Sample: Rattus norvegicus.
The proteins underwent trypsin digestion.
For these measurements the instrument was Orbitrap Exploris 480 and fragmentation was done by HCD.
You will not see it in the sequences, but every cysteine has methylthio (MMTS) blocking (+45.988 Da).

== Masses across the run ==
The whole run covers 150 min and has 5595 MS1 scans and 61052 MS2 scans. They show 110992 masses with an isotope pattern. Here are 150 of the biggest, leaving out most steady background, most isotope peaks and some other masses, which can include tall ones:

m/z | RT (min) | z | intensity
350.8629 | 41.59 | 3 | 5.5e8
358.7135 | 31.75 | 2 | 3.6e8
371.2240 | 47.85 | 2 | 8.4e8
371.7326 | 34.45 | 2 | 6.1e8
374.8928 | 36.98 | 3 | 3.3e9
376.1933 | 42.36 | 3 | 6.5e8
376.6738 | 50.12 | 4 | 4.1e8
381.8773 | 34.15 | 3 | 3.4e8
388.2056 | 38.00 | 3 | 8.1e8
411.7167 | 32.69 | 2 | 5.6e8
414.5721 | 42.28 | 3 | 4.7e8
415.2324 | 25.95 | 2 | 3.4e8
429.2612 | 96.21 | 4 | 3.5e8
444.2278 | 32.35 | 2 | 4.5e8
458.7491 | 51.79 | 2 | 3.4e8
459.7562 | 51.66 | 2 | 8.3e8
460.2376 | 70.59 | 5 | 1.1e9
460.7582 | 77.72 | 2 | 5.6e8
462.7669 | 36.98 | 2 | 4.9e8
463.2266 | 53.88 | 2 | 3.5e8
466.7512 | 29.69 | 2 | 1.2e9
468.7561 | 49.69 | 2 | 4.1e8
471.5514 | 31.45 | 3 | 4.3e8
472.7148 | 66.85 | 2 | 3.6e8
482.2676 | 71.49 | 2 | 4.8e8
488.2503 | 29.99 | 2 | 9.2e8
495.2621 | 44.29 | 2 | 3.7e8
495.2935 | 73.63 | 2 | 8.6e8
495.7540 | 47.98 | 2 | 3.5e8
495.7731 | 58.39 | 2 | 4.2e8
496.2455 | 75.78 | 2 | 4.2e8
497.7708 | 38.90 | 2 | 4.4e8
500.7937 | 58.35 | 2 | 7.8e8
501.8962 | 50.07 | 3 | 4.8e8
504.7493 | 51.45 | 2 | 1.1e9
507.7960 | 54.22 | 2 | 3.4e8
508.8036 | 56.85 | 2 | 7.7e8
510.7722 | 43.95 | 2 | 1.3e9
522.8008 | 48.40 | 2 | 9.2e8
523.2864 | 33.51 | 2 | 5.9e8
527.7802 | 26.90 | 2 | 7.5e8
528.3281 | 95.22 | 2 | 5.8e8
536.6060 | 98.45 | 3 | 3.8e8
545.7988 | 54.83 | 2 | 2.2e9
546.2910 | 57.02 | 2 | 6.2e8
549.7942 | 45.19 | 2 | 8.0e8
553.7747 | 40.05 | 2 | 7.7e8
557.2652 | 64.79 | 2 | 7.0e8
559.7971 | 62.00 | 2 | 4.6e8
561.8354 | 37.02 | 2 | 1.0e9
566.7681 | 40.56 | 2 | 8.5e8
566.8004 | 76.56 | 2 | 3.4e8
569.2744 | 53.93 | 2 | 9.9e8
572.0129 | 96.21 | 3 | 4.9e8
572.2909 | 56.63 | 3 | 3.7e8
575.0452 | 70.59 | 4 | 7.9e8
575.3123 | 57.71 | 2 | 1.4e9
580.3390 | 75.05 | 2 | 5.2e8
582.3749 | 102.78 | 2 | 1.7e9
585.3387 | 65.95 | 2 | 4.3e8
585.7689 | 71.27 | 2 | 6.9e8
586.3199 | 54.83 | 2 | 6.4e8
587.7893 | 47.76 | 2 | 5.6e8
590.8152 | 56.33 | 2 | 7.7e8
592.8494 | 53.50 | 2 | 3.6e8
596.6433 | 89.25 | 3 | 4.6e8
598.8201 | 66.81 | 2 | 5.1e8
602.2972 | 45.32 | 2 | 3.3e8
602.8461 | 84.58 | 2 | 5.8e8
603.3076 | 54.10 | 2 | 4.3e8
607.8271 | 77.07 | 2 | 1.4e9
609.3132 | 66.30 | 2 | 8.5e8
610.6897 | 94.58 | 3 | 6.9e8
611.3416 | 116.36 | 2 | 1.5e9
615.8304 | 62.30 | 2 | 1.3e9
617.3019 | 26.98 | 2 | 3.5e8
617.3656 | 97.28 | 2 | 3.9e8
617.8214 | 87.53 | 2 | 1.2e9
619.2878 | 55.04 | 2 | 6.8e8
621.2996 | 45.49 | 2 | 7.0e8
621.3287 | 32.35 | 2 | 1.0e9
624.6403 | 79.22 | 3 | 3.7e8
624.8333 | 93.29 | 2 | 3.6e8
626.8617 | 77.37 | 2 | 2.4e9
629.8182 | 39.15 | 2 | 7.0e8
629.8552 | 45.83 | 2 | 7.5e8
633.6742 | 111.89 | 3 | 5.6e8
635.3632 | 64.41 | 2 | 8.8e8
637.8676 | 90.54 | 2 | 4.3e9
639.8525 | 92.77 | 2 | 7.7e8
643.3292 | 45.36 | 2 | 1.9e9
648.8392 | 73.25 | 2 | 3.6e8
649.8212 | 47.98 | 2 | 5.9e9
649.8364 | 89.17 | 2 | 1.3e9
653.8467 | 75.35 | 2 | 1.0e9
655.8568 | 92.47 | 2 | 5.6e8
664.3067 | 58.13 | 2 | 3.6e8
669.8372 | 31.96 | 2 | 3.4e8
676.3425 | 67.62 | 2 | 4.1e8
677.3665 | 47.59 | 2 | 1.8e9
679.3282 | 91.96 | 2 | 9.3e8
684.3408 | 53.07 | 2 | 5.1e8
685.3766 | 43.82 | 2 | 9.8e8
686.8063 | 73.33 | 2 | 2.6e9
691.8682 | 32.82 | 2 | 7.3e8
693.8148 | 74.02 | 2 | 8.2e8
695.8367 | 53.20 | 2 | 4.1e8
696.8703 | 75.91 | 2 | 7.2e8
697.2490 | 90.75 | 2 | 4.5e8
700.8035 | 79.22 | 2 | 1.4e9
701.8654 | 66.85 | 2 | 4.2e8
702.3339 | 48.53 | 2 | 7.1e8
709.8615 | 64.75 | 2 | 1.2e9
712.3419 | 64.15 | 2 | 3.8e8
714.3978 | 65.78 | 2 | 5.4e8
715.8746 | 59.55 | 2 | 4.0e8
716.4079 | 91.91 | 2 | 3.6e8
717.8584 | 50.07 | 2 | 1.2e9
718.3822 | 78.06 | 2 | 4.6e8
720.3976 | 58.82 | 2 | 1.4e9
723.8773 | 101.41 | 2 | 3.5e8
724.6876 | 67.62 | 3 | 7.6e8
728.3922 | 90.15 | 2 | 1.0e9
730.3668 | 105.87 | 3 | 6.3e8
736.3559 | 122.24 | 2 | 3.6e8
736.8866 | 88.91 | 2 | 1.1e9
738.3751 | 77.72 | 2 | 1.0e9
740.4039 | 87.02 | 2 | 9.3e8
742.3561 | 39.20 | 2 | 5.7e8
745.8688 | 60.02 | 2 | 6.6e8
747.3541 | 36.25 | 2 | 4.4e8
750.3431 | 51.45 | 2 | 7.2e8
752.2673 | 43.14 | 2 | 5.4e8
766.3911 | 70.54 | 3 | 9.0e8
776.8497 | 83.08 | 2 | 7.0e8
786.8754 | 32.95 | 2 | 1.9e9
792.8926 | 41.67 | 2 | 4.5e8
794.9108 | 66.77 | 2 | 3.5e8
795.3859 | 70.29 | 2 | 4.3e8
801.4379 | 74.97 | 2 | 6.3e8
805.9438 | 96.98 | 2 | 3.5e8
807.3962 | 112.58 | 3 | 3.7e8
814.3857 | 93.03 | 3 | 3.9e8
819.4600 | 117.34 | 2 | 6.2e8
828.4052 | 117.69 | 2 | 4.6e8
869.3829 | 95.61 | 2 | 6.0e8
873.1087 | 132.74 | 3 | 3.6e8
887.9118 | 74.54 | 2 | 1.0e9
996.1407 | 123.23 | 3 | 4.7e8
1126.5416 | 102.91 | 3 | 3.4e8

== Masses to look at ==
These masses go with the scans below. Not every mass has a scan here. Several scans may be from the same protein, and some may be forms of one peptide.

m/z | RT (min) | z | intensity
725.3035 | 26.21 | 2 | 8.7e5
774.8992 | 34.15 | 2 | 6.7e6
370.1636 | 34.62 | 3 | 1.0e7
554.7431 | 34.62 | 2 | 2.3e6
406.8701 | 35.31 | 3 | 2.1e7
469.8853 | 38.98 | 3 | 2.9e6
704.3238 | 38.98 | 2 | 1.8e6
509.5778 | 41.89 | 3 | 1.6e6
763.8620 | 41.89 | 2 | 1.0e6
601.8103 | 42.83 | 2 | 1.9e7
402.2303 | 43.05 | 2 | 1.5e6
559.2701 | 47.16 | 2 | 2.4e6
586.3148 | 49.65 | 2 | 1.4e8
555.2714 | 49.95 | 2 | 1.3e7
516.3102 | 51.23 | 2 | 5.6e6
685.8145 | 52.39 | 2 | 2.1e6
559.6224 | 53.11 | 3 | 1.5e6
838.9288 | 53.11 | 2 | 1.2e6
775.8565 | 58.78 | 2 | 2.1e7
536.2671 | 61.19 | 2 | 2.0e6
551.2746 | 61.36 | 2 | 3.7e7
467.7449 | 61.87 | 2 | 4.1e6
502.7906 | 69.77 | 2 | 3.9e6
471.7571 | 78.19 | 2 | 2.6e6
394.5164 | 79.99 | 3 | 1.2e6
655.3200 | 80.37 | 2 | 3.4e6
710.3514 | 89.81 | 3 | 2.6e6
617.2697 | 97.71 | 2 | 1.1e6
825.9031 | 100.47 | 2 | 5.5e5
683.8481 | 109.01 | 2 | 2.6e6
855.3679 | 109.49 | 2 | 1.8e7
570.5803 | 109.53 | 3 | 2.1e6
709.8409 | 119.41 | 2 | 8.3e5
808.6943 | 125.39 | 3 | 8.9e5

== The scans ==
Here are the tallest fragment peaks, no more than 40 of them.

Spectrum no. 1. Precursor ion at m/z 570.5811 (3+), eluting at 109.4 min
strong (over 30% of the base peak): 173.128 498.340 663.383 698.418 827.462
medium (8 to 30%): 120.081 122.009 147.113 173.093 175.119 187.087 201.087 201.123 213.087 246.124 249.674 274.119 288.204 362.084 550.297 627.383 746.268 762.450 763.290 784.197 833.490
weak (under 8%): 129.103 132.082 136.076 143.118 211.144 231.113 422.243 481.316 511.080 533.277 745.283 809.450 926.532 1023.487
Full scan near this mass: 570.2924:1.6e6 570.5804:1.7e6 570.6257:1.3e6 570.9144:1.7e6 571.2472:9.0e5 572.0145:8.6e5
Peptide: SWCPDCVEAEPIIR, 99%
Protein: Thioredoxin domain-containing protein 17 (Txndc17, B0K010)
Interpreted peaks:
- 175.119: y1
- 288.204: y2
- 498.340: y4
- 249.674: y4++
- 627.383: y5
- 698.418: y6
- 827.462: y7
- 926.532: y8
- 274.119: b2
- 784.197: b6
- 481.316: y4-NH3
- 809.450: y7-H2O
- 246.124: a2
- 173.093: EA-CO internal
- 201.087: EA internal
- 211.144: PI internal
- 213.087: PD internal
- 362.084: CPD internal
- 511.080: CPDC internal
Probably co-isolated: EFNEDGALAVLQQFK [z=3] - y1 147.113, y3 422.243, y4 550.297, y5 663.383, y6 762.450, b7 763.290, y7 833.490

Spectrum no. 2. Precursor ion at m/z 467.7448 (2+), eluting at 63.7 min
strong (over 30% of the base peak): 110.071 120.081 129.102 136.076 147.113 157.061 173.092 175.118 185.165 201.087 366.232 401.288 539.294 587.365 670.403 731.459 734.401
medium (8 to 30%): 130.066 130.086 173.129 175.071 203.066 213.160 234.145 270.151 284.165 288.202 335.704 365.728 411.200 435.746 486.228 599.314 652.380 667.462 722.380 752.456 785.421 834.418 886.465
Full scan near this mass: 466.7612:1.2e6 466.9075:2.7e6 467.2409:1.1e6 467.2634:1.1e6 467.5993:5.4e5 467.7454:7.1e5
Peptide: AEM(ox)WLIR, 99%
Protein: UDP-glucuronosyltransferase 2B17 (Ugt2b17, P08542) (or a close relative)
Interpreted peaks:
- 175.118: y1
- 288.202: y2
- 401.288: y3
- 587.365: y4
- 734.401: y5
- 201.087: b2
- 670.403: y5-CH4SO
- 173.092: a2
- 435.746: p-CH4SO++

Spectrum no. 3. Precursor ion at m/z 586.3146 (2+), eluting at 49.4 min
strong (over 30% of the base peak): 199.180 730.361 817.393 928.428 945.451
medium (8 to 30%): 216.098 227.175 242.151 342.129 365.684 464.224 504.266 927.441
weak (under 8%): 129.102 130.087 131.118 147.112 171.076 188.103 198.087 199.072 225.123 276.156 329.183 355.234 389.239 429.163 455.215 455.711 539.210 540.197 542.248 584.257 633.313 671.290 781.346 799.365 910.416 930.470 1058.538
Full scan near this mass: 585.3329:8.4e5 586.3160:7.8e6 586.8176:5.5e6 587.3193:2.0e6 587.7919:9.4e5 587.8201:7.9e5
Peptide: LIQSPEDLEK, 99%
Protein: Glutathione S-transferase alpha-2 (Gsta2, P04903)
Interpreted peaks:
- 147.112: y1
- 276.156: y2
- 389.239: y3
- 504.266: y4
- 633.313: y5
- 730.361: y6
- 365.684: y6++
- 817.393: y7
- 945.451: y8
- 1058.538: y9
- 227.175: b2
- 355.234: b3
- 129.102: y1-H2O
- 130.087: y1-NH3
- 927.441: y8-H2O
- 928.428: y8-NH3
- 464.224: y8-H2O++
- 199.180: a2
- 188.103: QS-CO internal
- 198.087: QS-H2O internal
- 216.098: QS internal
- 242.151: IQ internal
- 329.183: IQS internal
- 342.129: PED internal
- 429.163: SPED internal
- 455.215: PEDL internal
- 584.257: PEDLE internal

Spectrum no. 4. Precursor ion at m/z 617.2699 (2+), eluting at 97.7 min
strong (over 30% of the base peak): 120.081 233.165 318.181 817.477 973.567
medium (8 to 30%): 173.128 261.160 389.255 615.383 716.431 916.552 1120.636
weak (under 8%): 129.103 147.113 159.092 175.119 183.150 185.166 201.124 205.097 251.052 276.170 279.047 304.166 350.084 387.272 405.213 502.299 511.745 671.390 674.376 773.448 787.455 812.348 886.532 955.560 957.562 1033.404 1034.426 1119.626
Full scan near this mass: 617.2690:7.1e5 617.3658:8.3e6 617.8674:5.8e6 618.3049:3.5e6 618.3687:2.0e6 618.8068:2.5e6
Peptide: SLDDFNCVFK, 60% or something else, 40%
Protein: Polyunsaturated fatty acid lipoxygenase ALOX15 (Alox15, Q02759), if the peptide is right
Interpreted peaks:
- 147.113: y1
- 1033.404: y8
- 201.124: b2
- 129.103: y1-H2O
- 276.170: y2-H2O
- 173.128: a2
- 120.081: imm(F)
Probably co-isolated: IFGVTTLDIVR [z=2] - y1 175.119, b2 261.160, b3 318.181, y3 387.272, y4 502.299, y5 615.383, y6 716.431, y7 817.477, y8 916.552, y9 973.567, y10 1120.636

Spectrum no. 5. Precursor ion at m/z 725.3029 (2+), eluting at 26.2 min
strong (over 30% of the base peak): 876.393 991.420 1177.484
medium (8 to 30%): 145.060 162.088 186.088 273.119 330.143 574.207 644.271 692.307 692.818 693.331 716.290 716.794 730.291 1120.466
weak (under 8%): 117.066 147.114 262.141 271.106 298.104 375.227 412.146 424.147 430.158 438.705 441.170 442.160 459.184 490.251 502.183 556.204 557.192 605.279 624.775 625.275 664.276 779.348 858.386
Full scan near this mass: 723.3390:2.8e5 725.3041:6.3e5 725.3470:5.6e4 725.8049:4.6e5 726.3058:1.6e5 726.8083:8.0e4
Peptide: SGQGEDPSSDDLDK, 99%
Protein: E3 UFM1-protein ligase 1 (Ufl1, B2GV24)
Interpreted peaks:
- 147.114: y1
- 262.141: y2
- 375.227: y3
- 490.251: y4
- 605.279: y5
- 692.307: y6
- 779.348: y7
- 876.393: y8
- 438.705: y8++
- 991.420: y9
- 1120.466: y10
- 1177.484: y11
- 145.060: b2
- 273.119: b3
- 330.143: b4
- 459.184: b5
- 574.207: b6
- 858.386: y8-H2O
- 644.271: y12-H2O++
- 441.170: b5-H2O
- 442.160: b5-NH3
- 556.204: b6-H2O
- 557.192: b6-NH3
- 117.066: a2
- 716.290: p-H2O++
- 716.794: p-NH3++
- 186.088: GQ internal
- 430.158: QGED internal
- 502.183: PSSDD internal

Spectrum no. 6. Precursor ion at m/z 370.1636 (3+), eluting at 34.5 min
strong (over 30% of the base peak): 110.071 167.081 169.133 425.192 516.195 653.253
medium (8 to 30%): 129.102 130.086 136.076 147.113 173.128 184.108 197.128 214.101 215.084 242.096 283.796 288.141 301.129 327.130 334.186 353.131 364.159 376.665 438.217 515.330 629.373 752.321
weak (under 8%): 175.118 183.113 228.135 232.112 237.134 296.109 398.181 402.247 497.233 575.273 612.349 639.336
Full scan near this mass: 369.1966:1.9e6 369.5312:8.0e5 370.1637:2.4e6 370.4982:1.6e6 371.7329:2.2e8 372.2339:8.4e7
Peptide: QMPVHYGCK, 99%
Protein: 2-oxoisovalerate dehydrogenase subunit alpha, mitochondrial (Bckdha, P11960)
Interpreted peaks:
- 147.113: y1
- 296.109: y2
- 353.131: y3
- 516.195: y4
- 653.253: y5
- 327.130: y5++
- 752.321: y6
- 376.665: y6++
- 425.192: y7++
- 283.796: y7+++
- 129.102: y1-H2O
- 130.086: y1-NH3
- 242.096: b2-H2O
- 438.217: b4-H2O
- 575.273: b5-H2O
- 288.141: b5-H2O++
- 398.181: b7-H2O++
- 232.112: a2
- 364.159: p-H2O+++
- 169.133: PV-CO internal
- 197.128: PV internal
- 237.134: VH internal
- 301.129: HY internal
- 334.186: PVH internal
- 110.071: imm(H)
- 136.076: imm(Y)

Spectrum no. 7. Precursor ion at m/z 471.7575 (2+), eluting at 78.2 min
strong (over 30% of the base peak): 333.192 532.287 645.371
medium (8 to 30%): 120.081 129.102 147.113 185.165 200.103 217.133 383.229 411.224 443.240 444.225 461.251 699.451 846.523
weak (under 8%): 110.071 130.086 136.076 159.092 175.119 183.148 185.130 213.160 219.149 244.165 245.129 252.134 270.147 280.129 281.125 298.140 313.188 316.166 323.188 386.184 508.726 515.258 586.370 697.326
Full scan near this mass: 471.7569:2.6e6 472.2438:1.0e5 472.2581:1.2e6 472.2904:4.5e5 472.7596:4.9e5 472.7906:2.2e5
Peptide: (pyro)-QSVIAQWK, 99%
Protein: Fatty-acid amide hydrolase 1 (Faah, P97612)
Interpreted peaks:
- 147.113: y1
- 333.192: y2
- 461.251: y3
- 532.287: y4
- 645.371: y5
- 323.188: y5++
- 298.140: b3
- 411.224: b4
- 129.102: y1-H2O
- 130.086: y1-NH3
- 316.166: y2-NH3
- 443.240: y3-H2O
- 444.225: y3-NH3
- 515.258: y4-NH3
- 280.129: b3-H2O
- 270.147: a3
- 383.229: a4
- 185.130: IA internal
- 185.165: VI-CO internal
- 200.103: AQ internal
- 213.160: VI internal
- 313.188: IAQ internal
- 386.184: AQW internal
- 159.092: imm(W)

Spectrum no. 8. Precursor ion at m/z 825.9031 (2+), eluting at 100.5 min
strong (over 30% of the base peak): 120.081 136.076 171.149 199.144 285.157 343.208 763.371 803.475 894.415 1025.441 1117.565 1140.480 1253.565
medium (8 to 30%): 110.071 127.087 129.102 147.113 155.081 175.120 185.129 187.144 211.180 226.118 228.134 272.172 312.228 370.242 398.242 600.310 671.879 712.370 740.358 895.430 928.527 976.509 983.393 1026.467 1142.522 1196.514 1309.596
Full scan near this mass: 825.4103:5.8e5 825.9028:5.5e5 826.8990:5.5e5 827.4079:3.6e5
Peptide: LGNLLDMMYQEPAR, 98%
Protein: Deoxyguanosine kinase (Dguok, D3ZDE4)
Interpreted peaks:
- 175.120: y1
- 343.208: y3
- 600.310: y5
- 763.371: y6
- 894.415: y7
- 1025.441: y8
- 1140.480: y9
- 1253.565: y10
- 285.157: b3
- 398.242: b4
- 740.358: b7-NH3
- 228.134: NL internal
- 136.076: imm(Y)

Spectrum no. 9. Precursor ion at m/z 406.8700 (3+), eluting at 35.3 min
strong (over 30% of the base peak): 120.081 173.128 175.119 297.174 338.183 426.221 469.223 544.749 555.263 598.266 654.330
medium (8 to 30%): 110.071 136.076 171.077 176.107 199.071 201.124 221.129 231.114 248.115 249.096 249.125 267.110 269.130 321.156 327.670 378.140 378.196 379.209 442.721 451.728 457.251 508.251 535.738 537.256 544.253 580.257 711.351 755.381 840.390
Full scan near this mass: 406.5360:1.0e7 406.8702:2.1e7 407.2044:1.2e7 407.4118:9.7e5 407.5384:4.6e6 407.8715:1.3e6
Peptide: LQHEIEMYR, 99%
Protein: Fatty-acid amide hydrolase 1 (Faah, P97612)
Interpreted peaks:
- 175.119: y1
- 338.183: y2
- 469.223: y3
- 598.266: y4
- 711.351: y5
- 840.390: y6
- 379.209: b3
- 508.251: b4
- 321.156: y2-NH3
- 580.257: y4-H2O
- 544.253: y8-H2O++
- 544.749: y8-NH3++
- 110.071: imm(H)
- 136.076: imm(Y)

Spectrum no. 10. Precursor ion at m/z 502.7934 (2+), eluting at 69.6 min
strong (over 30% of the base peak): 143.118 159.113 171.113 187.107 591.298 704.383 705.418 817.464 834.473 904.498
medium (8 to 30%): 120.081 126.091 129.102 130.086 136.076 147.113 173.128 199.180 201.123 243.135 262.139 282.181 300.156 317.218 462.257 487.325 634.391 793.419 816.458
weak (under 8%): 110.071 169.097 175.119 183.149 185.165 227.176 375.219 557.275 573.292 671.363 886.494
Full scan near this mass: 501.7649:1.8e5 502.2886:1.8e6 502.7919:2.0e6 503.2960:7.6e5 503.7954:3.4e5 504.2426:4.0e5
Peptide: VSILESLDK at M+1, 90% or GLEANIFLK, 5%
The evidence is split between these peptides.
Protein: cAMP-dependent protein kinase type I-alpha regulatory subunit (Prkar1a, P09456)
Interpreted peaks under the best match:
- 147.113: y1
- 262.139: y2
- 375.219: y3
- 462.257: y4
- 591.298: y5
- 704.383: y6
- 817.464: y7
- 904.498: y8
- 187.107: b2
- 129.102: y1-H2O
- 130.086: y1-NH3
- 573.292: y5-H2O
- 886.494: y8-H2O
- 169.097: b2-H2O
- 282.181: b3-H2O
- 159.113: a2
- 173.128: SI-CO internal
- 199.180: IL-CO internal
- 201.123: SI internal
- 227.176: IL internal
- 243.135: LE internal

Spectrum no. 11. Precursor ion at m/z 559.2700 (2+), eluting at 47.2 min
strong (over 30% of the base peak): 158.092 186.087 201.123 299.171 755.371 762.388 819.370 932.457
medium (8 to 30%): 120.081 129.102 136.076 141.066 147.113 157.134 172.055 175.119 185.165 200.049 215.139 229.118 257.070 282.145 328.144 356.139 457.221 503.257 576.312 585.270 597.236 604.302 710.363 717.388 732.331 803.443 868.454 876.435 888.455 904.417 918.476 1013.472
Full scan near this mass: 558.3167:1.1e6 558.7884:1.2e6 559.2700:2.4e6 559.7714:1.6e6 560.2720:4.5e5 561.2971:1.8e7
Peptide: NAISFQM(ox)YK, 99%
Protein: Enoyl-CoA delta isomerase 2 (Eci3, A0A0G2K277)
Interpreted peaks:
- 147.113: y1
- 585.270: y4
- 732.331: y5
- 819.370: y6
- 932.457: y7
- 186.087: b2
- 299.171: b3
- 129.102: y1-H2O
- 755.371: y6-CH4SO
- 868.454: y7-CH4SO
- 282.145: b3-NH3
- 158.092: a2
- 201.123: IS internal
- 120.081: imm(F)
- 136.076: imm(Y)

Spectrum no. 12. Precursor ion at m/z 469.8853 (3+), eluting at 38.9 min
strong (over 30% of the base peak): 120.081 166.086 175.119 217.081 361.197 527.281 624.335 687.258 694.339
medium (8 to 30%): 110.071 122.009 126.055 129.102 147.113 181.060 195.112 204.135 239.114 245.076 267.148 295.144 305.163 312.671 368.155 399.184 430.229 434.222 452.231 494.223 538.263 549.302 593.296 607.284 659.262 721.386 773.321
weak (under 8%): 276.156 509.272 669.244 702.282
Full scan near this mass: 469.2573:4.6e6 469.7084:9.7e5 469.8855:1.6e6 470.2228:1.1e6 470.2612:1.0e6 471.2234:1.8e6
Peptide: THEIGCPPPPEGK, 99%
Protein: Histidine-rich glycoprotein (Hrg, Q99PS8)
Interpreted peaks:
- 147.113: y1
- 204.135: y2
- 430.229: y4
- 527.281: y5
- 624.335: y6
- 312.671: y6++
- 721.386: y7
- 361.197: y7++
- 239.114: b2
- 368.155: b3
- 538.263: b5
- 687.258: b6
- 129.102: y1-H2O
- 509.272: y5-H2O
- 669.244: b6-H2O
- 659.262: a6
- 195.112: PP internal
- 110.071: imm(H)

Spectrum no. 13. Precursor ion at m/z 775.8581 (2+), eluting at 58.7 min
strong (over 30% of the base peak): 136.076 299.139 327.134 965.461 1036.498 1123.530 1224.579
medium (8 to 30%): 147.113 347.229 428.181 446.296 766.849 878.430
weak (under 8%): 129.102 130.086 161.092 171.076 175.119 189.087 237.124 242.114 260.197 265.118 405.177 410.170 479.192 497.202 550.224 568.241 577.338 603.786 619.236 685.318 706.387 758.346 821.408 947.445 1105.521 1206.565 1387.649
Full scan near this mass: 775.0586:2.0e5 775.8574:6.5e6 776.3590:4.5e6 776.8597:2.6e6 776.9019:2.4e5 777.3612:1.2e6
Peptide: YYTSASGDEMVSLK, 99%
Protein: Heat shock protein HSP 90-alpha (Hsp90aa1, P82995)
Interpreted peaks:
- 147.113: y1
- 260.197: y2
- 347.229: y3
- 446.296: y4
- 577.338: y5
- 706.387: y6
- 821.408: y7
- 878.430: y8
- 965.461: y9
- 1036.498: y10
- 1123.530: y11
- 1224.579: y12
- 1387.649: y13
- 327.134: b2
- 428.181: b3
- 129.102: y1-H2O
- 130.086: y1-NH3
- 947.445: y9-H2O
- 1105.521: y11-H2O
- 1206.565: y12-H2O
- 603.786: y12-H2O++
- 685.318: y13-H2O++
- 410.170: b3-H2O
- 497.202: b4-H2O
- 568.241: b5-H2O
- 299.139: a2
- 766.849: p-H2O++
- 161.092: TS-CO internal
- 171.076: TS-H2O internal
- 189.087: TS internal
- 237.124: YT-CO internal
- 265.118: YT internal
- 136.076: imm(Y)

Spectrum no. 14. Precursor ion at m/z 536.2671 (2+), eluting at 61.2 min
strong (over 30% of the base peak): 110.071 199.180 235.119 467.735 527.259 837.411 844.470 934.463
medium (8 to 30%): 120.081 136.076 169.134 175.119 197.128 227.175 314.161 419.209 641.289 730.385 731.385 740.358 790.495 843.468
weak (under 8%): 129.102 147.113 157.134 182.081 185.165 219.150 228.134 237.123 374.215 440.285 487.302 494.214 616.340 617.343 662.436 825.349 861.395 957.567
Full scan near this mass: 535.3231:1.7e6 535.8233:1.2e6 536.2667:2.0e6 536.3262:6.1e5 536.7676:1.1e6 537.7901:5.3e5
Peptide: HPPVFGLCR, 99%
Protein: Histidine-rich glycoprotein (Hrg, Q99PS8)
Interpreted peaks:
- 175.119: y1
- 641.289: y5
- 740.358: y6
- 837.411: y7
- 419.209: y7++
- 934.463: y8
- 467.735: y8++
- 235.119: b2
- 314.161: b3-H2O
- 527.259: p-H2O++
- 169.134: PV-CO internal
- 197.128: PV internal
- 110.071: imm(H)
- 120.081: imm(F)
Probably co-isolated: IILNELAQR [z=2] - b2 227.175, y3 374.215, y4 487.302, y5 616.340, y6 730.385, y7 843.468

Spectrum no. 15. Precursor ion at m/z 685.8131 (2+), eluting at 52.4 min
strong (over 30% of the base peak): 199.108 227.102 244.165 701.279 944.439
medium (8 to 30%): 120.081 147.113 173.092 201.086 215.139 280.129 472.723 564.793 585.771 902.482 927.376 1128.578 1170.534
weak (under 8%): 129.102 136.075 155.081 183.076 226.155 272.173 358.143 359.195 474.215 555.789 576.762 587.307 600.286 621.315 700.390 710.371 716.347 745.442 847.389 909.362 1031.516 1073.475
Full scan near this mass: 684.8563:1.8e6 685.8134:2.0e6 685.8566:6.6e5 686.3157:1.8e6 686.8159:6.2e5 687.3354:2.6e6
Peptide: EAPEPMELDDPK, 99%
Protein: Signal transducer and activator of transcription 1 (Stat1, A0A0G2JX93)
Interpreted peaks:
- 147.113: y1
- 244.165: y2
- 359.195: y3
- 474.215: y4
- 587.307: y5
- 716.347: y6
- 847.389: y7
- 944.439: y8
- 472.723: y8++
- 1073.475: y9
- 1170.534: y10
- 585.771: y10++
- 201.086: b2
- 129.102: y1-H2O
- 226.155: y2-H2O
- 576.762: y10-H2O++
- 183.076: b2-H2O
- 280.129: b3-H2O
- 173.092: a2
- 199.108: PE-CO internal
- 227.102: PE internal
- 358.143: EPM internal
- 701.279: PMELDD internal

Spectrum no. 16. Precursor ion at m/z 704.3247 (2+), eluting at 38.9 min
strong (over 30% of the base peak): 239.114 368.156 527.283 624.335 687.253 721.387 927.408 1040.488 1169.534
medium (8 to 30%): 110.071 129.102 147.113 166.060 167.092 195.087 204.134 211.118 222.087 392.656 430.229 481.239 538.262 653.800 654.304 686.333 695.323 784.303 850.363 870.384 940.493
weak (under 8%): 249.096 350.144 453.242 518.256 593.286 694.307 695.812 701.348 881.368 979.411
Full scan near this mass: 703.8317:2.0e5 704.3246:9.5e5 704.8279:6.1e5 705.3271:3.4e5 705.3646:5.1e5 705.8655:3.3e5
The same neutral mass as scan 12, in a different charge state and at about the same time. The peaks in common include that scan's b5, b6, y1, y2, y4, y5, y6 and y7.
Peptide: THEIGCPPPPEGK, 99%
Protein: Histidine-rich glycoprotein (Hrg, Q99PS8)
Interpreted peaks:
- 147.113: y1
- 204.134: y2
- 430.229: y4
- 527.283: y5
- 624.335: y6
- 721.387: y7
- 870.384: y8
- 927.408: y9
- 1040.488: y10
- 1169.534: y11
- 653.800: y12++
- 239.114: b2
- 368.156: b3
- 481.239: b4
- 538.262: b5
- 687.253: b6
- 392.656: b7++
- 881.368: b8
- 129.102: y1-H2O
- 350.144: b3-H2O
- 211.118: a2
- 453.242: a4
- 695.323: p-H2O++
- 695.812: p-NH3++
- 110.071: imm(H)
- 654.304: y12++ iso1

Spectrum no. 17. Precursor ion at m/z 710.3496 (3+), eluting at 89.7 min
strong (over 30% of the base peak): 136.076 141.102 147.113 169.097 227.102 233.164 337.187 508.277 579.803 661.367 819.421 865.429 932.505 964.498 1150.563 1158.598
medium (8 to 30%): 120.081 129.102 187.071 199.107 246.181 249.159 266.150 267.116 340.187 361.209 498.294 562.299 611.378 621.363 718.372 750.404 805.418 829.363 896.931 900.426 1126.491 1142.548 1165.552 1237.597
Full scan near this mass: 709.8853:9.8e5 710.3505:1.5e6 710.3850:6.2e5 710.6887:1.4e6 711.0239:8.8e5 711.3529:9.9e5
Peptide: APPAPGAVSGSSGEVDELFDVK, 99%
Protein: Coatomer subunit epsilon (Cope, A6KA59)
Interpreted peaks:
- 147.113: y1
- 246.181: y2
- 361.209: y3
- 508.277: y4
- 621.363: y5
- 750.404: y6
- 865.429: y7
- 964.498: y8
- 1150.563: y10
- 1237.597: y11
- 896.931: y18++
- 169.097: b2
- 266.150: b3
- 337.187: b4
- 562.299: b7
- 661.367: b8
- 805.418: b10
- 1165.552: b14
- 129.102: y1-H2O
- 141.102: a2
- 187.071: GE internal
- 120.081: imm(F)

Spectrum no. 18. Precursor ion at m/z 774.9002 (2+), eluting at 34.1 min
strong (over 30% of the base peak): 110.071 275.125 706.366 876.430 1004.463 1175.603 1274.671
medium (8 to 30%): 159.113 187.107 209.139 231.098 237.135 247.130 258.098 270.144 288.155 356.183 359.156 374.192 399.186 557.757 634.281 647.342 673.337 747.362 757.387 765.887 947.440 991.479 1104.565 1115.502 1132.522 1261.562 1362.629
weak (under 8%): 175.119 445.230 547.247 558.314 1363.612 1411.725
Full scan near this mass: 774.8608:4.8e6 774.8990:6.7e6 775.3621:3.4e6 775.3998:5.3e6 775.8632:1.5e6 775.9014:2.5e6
Peptide: HHVALDSAASQLSGR, 99%
Protein: Receptor expression-enhancing protein 6 (Reep6, Q5XI60)
Interpreted peaks:
- 175.119: y1
- 647.342: y6
- 991.479: y10
- 1104.565: y11
- 1175.603: y12
- 1274.671: y13
- 1411.725: y14
- 706.366: y14++
- 275.125: b2
- 374.192: b3
- 445.230: b4
- 558.314: b5
- 673.337: b6
- 356.183: b3-H2O
- 247.130: a2
- 765.887: p-H2O++
- 209.139: HV-CO internal
- 237.135: HV internal
- 110.071: imm(H)

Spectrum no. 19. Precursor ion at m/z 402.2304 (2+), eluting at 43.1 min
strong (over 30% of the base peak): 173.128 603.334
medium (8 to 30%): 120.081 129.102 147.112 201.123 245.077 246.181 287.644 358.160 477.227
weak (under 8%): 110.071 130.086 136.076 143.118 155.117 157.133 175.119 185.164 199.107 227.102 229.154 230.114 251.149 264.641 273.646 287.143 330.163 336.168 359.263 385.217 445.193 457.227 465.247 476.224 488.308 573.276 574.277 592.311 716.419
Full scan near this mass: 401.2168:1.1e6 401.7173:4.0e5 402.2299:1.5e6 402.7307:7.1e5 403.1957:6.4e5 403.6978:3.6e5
Peptide: SIDEVIK, 85% or TVEDLVK, 10%
The evidence is split between these peptides.
Protein: Aldehyde dehydrogenase, cytosolic 1 (Aldh1a7, P13601)
Interpreted peaks under the best match:
- 147.112: y1
- 359.263: y3
- 488.308: y4
- 603.334: y5
- 716.419: y6
- 201.123: b2
- 445.193: b4
- 129.102: y1-H2O
- 130.086: y1-NH3
- 173.128: a2
- 245.077: DE internal
- 358.160: IDE internal
- 457.227: IDEV internal

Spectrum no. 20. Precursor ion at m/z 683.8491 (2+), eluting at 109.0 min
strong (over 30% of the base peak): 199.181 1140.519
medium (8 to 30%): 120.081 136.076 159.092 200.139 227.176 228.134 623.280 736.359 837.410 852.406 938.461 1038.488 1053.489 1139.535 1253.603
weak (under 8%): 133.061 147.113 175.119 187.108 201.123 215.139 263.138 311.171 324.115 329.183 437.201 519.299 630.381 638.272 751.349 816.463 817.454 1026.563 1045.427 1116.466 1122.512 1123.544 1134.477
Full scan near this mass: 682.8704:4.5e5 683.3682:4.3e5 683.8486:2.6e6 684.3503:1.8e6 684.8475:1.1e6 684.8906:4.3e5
Peptide: ILSDTTLWLCR, 99%
Protein: Pyridoxal-dependent decarboxylase domain-containing protein 1 (Pdxdc1, A0A1W2Q6L1)
Interpreted peaks:
- 175.119: y1
- 324.115: y2
- 437.201: y3
- 623.280: y4
- 736.359: y5
- 837.410: y6
- 938.461: y7
- 1053.489: y8
- 1140.519: y9
- 1253.603: y10
- 227.176: b2
- 1122.512: y9-H2O
- 199.181: a2
- 201.123: LS internal
- 215.139: TL internal
- 159.092: imm(W)

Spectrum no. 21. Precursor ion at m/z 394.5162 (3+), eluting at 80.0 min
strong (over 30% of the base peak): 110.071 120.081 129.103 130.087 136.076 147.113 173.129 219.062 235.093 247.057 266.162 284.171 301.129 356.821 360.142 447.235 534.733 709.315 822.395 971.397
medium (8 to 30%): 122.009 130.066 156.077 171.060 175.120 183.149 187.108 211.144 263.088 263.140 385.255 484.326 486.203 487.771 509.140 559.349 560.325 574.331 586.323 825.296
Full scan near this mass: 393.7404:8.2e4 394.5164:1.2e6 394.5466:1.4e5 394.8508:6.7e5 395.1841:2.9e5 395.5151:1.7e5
Peptide: LPCLCIYHK, 99%
Protein: RING-type E3 ubiquitin transferase (Znrf2, A0ABK0LSC4)
Interpreted peaks:
- 147.113: y1
- 284.171: y2
- 447.235: y3
- 560.325: y4
- 709.315: y5
- 822.395: y6
- 971.397: y7
- 486.203: y7++
- 534.733: y8++
- 356.821: y8+++
- 211.144: b2
- 360.142: b3
- 129.103: y1-H2O
- 130.087: y1-NH3
- 266.162: y2-H2O
- 183.149: a2
- 219.062: PC-CO internal
- 235.093: CL-CO internal
- 247.057: PC internal
- 263.088: CL internal
- 301.129: YH internal
- 509.140: PCLC internal
- 110.071: imm(H)
- 136.076: imm(Y)

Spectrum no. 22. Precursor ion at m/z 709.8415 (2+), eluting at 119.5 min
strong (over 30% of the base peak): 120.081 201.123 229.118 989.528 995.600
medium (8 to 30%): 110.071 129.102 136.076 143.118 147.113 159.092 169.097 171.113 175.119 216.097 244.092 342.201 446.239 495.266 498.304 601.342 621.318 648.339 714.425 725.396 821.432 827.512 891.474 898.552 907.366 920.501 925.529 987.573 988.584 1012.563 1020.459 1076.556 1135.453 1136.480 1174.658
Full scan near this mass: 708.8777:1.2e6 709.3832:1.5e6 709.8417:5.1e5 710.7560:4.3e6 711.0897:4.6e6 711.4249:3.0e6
Peptide: GLLDIETCFYAK, 90%
Protein: Polyunsaturated fatty acid lipoxygenase ALOX15 (Alox15, Q02759)
Interpreted peaks:
- 147.113: y1
- 907.366: y7
- 1020.459: y8
- 171.113: b2
- 129.102: y1-H2O
- 201.123: y2-NH3
- 143.118: a2
- 342.201: LLD internal
- 120.081: imm(F)
- 136.076: imm(Y)

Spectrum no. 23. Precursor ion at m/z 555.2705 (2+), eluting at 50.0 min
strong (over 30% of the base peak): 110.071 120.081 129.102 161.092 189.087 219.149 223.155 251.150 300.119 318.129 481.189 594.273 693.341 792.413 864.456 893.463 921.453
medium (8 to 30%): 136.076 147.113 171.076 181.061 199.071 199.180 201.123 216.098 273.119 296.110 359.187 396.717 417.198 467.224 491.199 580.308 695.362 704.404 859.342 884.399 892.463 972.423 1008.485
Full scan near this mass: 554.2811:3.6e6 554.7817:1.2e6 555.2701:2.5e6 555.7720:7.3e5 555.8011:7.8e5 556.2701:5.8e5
Peptide: TSEVVIGQCK, 99%
Protein: Histidine-rich glycoprotein (Hrg, Q99PS8)
Interpreted peaks:
- 147.113: y1
- 296.110: y2
- 481.189: y4
- 594.273: y5
- 693.341: y6
- 792.413: y7
- 921.453: y8
- 1008.485: y9
- 189.087: b2
- 318.129: b3
- 417.198: b4
- 129.102: y1-H2O
- 171.076: b2-H2O
- 300.119: b3-H2O
- 161.092: a2

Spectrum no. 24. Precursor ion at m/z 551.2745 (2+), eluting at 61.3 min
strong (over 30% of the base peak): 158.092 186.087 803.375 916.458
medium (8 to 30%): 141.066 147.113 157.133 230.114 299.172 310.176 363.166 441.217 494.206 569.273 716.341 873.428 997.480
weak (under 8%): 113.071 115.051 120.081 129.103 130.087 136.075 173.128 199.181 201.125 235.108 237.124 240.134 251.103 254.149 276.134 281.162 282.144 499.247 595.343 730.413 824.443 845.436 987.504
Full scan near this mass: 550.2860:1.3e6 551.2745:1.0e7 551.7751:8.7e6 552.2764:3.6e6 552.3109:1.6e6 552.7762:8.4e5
Against scan 11, this peptide measures about 15.99 Da lighter. Recurring here: that scan's b2, b3 and y1. Shifted by that mass: scan 11's y4 to 569.273, y5 to 716.341, y6 to 803.375, y7 to 916.458.
Peptide: NAISFQMYK, 99%
Protein: Enoyl-CoA delta isomerase 2 (Eci3, A0A0G2K277)
Interpreted peaks:
- 147.113: y1
- 310.176: y2
- 441.217: y3
- 569.273: y4
- 716.341: y5
- 803.375: y6
- 916.458: y7
- 987.504: y8
- 186.087: b2
- 299.172: b3
- 129.103: y1-H2O
- 130.087: y1-NH3
- 281.162: b3-H2O
- 282.144: b3-NH3
- 158.092: a2
- 173.128: IS-CO internal
- 201.125: IS internal
- 235.108: SF internal
- 276.134: FQ internal
- 363.166: SFQ internal
- 494.206: SFQM internal
- 120.081: imm(F)
- 136.075: imm(Y)

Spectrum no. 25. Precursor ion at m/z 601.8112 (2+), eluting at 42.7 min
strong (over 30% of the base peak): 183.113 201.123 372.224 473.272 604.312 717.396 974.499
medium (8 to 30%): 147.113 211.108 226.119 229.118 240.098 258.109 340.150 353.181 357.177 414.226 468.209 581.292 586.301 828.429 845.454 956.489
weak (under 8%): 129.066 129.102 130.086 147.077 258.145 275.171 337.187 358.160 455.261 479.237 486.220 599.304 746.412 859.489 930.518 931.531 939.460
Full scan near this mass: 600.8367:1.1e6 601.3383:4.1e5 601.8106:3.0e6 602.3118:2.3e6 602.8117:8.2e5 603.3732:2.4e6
Peptide: EVEQLMTPQK, 99%
Protein: Fatty-acid amide hydrolase 1 (Faah, P97612)
Interpreted peaks:
- 147.113: y1
- 275.171: y2
- 372.224: y3
- 473.272: y4
- 604.312: y5
- 717.396: y6
- 845.454: y7
- 974.499: y8
- 229.118: b2
- 358.160: b3
- 486.220: b4
- 599.304: b5
- 129.102: y1-H2O
- 130.086: y1-NH3
- 258.145: y2-NH3
- 455.261: y4-H2O
- 586.301: y5-H2O
- 828.429: y7-NH3
- 414.226: y7-H2O++
- 956.489: y8-H2O
- 479.237: y8-NH3++
- 211.108: b2-H2O
- 340.150: b3-H2O
- 468.209: b4-H2O
- 581.292: b5-H2O
- 201.123: a2
- 226.119: PQ internal
- 240.098: EQ-H2O internal
- 258.109: EQ internal
- 357.177: VEQ internal

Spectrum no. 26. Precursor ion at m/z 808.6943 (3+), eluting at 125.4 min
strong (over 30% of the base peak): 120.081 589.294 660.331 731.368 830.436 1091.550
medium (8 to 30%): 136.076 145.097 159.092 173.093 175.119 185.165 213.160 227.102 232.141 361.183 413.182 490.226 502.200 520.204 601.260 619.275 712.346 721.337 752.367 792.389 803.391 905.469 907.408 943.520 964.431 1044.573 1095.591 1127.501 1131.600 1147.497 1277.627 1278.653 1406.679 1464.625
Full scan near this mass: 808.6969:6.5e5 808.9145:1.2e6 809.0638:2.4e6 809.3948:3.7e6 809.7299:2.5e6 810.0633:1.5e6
Peptide: LVTSPCCIVTSTYGWTANMER, 90%
Protein: Heat shock protein HSP 90-alpha (Hsp90aa1, P82995)
Interpreted peaks:
- 175.119: y1
- 721.337: y6
- 907.408: y7
- 964.431: y8
- 1127.501: y9
- 213.160: b2
- 185.165: a2
- 136.076: imm(Y)
- 159.092: imm(W)

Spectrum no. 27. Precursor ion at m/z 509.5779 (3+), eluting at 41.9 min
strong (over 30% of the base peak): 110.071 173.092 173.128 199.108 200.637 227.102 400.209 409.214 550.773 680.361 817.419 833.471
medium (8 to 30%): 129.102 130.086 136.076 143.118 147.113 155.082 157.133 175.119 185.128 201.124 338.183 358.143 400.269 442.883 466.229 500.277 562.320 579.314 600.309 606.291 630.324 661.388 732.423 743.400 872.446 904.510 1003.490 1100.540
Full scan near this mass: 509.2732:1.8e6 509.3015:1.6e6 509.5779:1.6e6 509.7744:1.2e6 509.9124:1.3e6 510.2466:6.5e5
Relative to scan 15, this peptide measures about 156.10 Da heavier. Shifted by that mass: that scan's y2 to 400.269 (y3 here), y4 to 630.324 (y5 here), y5 to 743.400 (y6 here), y6 to 872.446 (y7 here), y7 to 1003.490 (y8 here).
Peptide: EAPEPMELDDPKR, 99%
Protein: Signal transducer and activator of transcription 1 (Stat1, A0A0G2JX93)
Interpreted peaks:
- 175.119: y1
- 400.269: y3
- 200.637: y3++
- 630.324: y5
- 743.400: y6
- 872.446: y7
- 1003.490: y8
- 1100.540: y9
- 550.773: y9++
- 442.883: y11+++
- 606.291: y10-H2O++
- 173.092: a2
- 358.143: EPM internal
Probably co-isolated: LATAVSLTNK [z=2] - y1 147.113, b2 185.128, y5 562.320, y6 661.388, y7 732.423, y8 833.471, y9 904.510

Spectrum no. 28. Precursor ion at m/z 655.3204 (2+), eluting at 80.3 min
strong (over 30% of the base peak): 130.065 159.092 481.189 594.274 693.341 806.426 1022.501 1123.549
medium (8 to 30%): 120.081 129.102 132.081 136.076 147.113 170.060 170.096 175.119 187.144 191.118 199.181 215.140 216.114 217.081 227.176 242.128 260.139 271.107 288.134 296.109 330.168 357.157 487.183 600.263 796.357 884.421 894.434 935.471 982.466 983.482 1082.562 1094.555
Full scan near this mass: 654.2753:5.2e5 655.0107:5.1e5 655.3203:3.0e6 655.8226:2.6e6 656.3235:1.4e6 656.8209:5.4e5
Peptide: WTSEIVIGQCK, 99%
Protein: a variant or close relative of Histidine-rich glycoprotein (Hrg, Q99PS8)
Interpreted peaks:
- 147.113: y1
- 296.109: y2
- 481.189: y4
- 594.274: y5
- 693.341: y6
- 806.426: y7
- 935.471: y8
- 1022.501: y9
- 1123.549: y10
- 288.134: b2
- 129.102: y1-H2O
- 357.157: b3-H2O
- 260.139: a2
- 217.081: SE internal
- 330.168: SEI internal
- 159.092: imm(W)

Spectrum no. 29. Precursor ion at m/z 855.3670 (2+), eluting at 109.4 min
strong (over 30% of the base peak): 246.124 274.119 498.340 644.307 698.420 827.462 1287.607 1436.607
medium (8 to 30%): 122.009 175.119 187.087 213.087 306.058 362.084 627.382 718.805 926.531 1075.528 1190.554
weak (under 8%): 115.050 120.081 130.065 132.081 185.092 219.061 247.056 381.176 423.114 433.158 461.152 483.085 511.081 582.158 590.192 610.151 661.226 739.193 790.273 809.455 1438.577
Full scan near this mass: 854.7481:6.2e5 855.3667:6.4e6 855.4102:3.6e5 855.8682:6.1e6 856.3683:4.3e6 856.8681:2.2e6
Same neutral mass as scan 1, at another charge and at about the same time. Recurring here: that scan's b2, y1, y4, y5, y6, y7 and y8.
Peptide: SWCPDCVEAEPIIR, 99%
Protein: Thioredoxin domain-containing protein 17 (Txndc17, B0K010)
Interpreted peaks:
- 175.119: y1
- 498.340: y4
- 627.382: y5
- 698.420: y6
- 827.462: y7
- 926.531: y8
- 1075.528: y9
- 1190.554: y10
- 1287.607: y11
- 644.307: y11++
- 1436.607: y12
- 718.805: y12++
- 274.119: b2
- 423.114: b3
- 809.455: y7-H2O
- 246.124: a2
- 185.092: PD-CO internal
- 213.087: PD internal
- 219.061: CP-CO internal
- 247.056: CP internal
- 362.084: CPD internal
- 461.152: PDCV internal
- 511.081: CPDC internal
- 590.192: PDCVE internal

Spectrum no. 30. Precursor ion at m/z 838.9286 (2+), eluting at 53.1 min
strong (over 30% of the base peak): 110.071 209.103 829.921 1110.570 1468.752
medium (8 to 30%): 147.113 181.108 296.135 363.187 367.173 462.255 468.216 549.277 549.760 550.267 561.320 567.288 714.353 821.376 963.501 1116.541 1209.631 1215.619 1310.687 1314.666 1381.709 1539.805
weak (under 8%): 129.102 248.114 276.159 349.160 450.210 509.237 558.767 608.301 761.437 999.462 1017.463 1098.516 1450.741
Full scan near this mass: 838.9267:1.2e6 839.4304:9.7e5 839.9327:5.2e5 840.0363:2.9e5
Peptide: HASATVFSDTVVVSEK, 99%
Protein: E3 UFM1-protein ligase 1 (Ufl1, B2GV24)
Interpreted peaks:
- 147.113: y1
- 276.159: y2
- 363.187: y3
- 462.255: y4
- 561.320: y5
- 761.437: y7
- 963.501: y9
- 1110.570: y10
- 1209.631: y11
- 1310.687: y12
- 1381.709: y13
- 1468.752: y14
- 1539.805: y15
- 209.103: b2
- 296.135: b3
- 367.173: b4
- 468.216: b5
- 567.288: b6
- 714.353: b7
- 1017.463: b10
- 509.237: b10++
- 1116.541: b11
- 558.767: b11++
- 1215.619: b12
- 608.301: b12++
- 1314.666: b13
- 129.102: y1-H2O
- 1450.741: y14-H2O
- 349.160: b4-H2O
- 450.210: b5-H2O
- 549.277: b6-H2O
- 999.462: b10-H2O
- 1098.516: b11-H2O
- 549.760: b11-H2O++
- 181.108: a2
- 829.921: p-H2O++
- 110.071: imm(H)
- 550.267: b11-H2O++ iso1

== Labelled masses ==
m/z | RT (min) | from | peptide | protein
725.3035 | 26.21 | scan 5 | SGQGEDPSSDDLDK | Ufl1
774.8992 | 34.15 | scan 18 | HHVALDSAASQLSGR | Reep6
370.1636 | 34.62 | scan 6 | QMPVHYGCK | Bckdha
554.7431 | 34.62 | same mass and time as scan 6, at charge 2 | QMPVHYGCK | Bckdha
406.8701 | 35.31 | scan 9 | LQHEIEMYR | Faah
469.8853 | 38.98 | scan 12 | THEIGCPPPPEGK | Hrg
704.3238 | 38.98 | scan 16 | THEIGCPPPPEGK | Hrg
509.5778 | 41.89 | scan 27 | EAPEPMELDDPKR | Stat1
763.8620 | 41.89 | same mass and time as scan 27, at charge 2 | EAPEPMELDDPKR | Stat1
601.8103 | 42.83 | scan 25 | EVEQLMTPQK | Faah
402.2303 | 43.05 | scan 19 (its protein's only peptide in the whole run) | SIDEVIK | Aldh1a7 (rests on one peptide)
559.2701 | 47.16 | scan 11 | NAISFQM(ox)YK | Eci3
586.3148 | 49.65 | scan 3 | LIQSPEDLEK | Gsta2
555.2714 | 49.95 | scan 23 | TSEVVIGQCK | Hrg
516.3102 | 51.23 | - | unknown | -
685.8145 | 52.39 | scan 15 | EAPEPMELDDPK | Stat1
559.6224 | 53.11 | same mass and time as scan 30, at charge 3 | HASATVFSDTVVVSEK | Ufl1
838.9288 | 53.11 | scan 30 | HASATVFSDTVVVSEK | Ufl1
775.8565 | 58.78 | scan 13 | YYTSASGDEMVSLK | Hsp90aa1
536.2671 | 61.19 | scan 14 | HPPVFGLCR | Hrg
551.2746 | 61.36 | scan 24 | NAISFQMYK | Eci3
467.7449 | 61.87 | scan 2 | AEM(ox)WLIR | Ugt2b17 (or a close relative)
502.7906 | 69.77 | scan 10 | VSILESLDK at M+1 | Prkar1a
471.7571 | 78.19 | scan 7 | (pyro)-QSVIAQWK | Faah
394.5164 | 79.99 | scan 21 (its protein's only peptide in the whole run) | LPCLCIYHK | Znrf2 (rests on one peptide)
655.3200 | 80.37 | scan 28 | WTSEIVIGQCK | a variant or close relative of Hrg
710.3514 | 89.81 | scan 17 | APPAPGAVSGSSGEVDELFDVK | Cope
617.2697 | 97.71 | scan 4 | SLDDFNCVFK (uncertain) | Alox15, if the peptide is right
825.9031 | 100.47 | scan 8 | LGNLLDMMYQEPAR | Dguok
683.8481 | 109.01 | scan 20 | ILSDTTLWLCR | Pdxdc1
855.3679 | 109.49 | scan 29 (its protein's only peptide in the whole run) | SWCPDCVEAEPIIR | Txndc17 (rests on one peptide)
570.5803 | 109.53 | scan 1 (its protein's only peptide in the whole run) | SWCPDCVEAEPIIR | Txndc17 (rests on one peptide)
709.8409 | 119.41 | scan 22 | GLLDIETCFYAK | Alox15
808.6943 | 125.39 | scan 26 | LVTSPCCIVTSTYGWTANMER | Hsp90aa1

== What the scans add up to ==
- Scans 5 and 30: 2 peptides of E3 UFM1-protein ligase 1 (Ufl1, B2GV24). These scans cover residues 352-367 and 745-758 of its 793 residues.
- Scans 7, 9 and 25: 3 peptides of Fatty-acid amide hydrolase 1 (Faah, P97612). These scans cover residues 447-463 and 567-576 of its 579 residues.
- Scans 12, 14, 16, 23 and 28: 4 peptides of Histidine-rich glycoprotein (Hrg, Q99PS8) or of its close relatives.
- Scans 13 and 26: 2 peptides of Heat shock protein HSP 90-alpha (Hsp90aa1, P82995). These scans cover residues 466-479 and 593-613 of its 733 residues.
- Scans 15 and 27: 2 peptides of Signal transducer and activator of transcription 1 (Stat1, A0A0G2JX93). These scans cover residues 1084-1096 of its 1205 residues.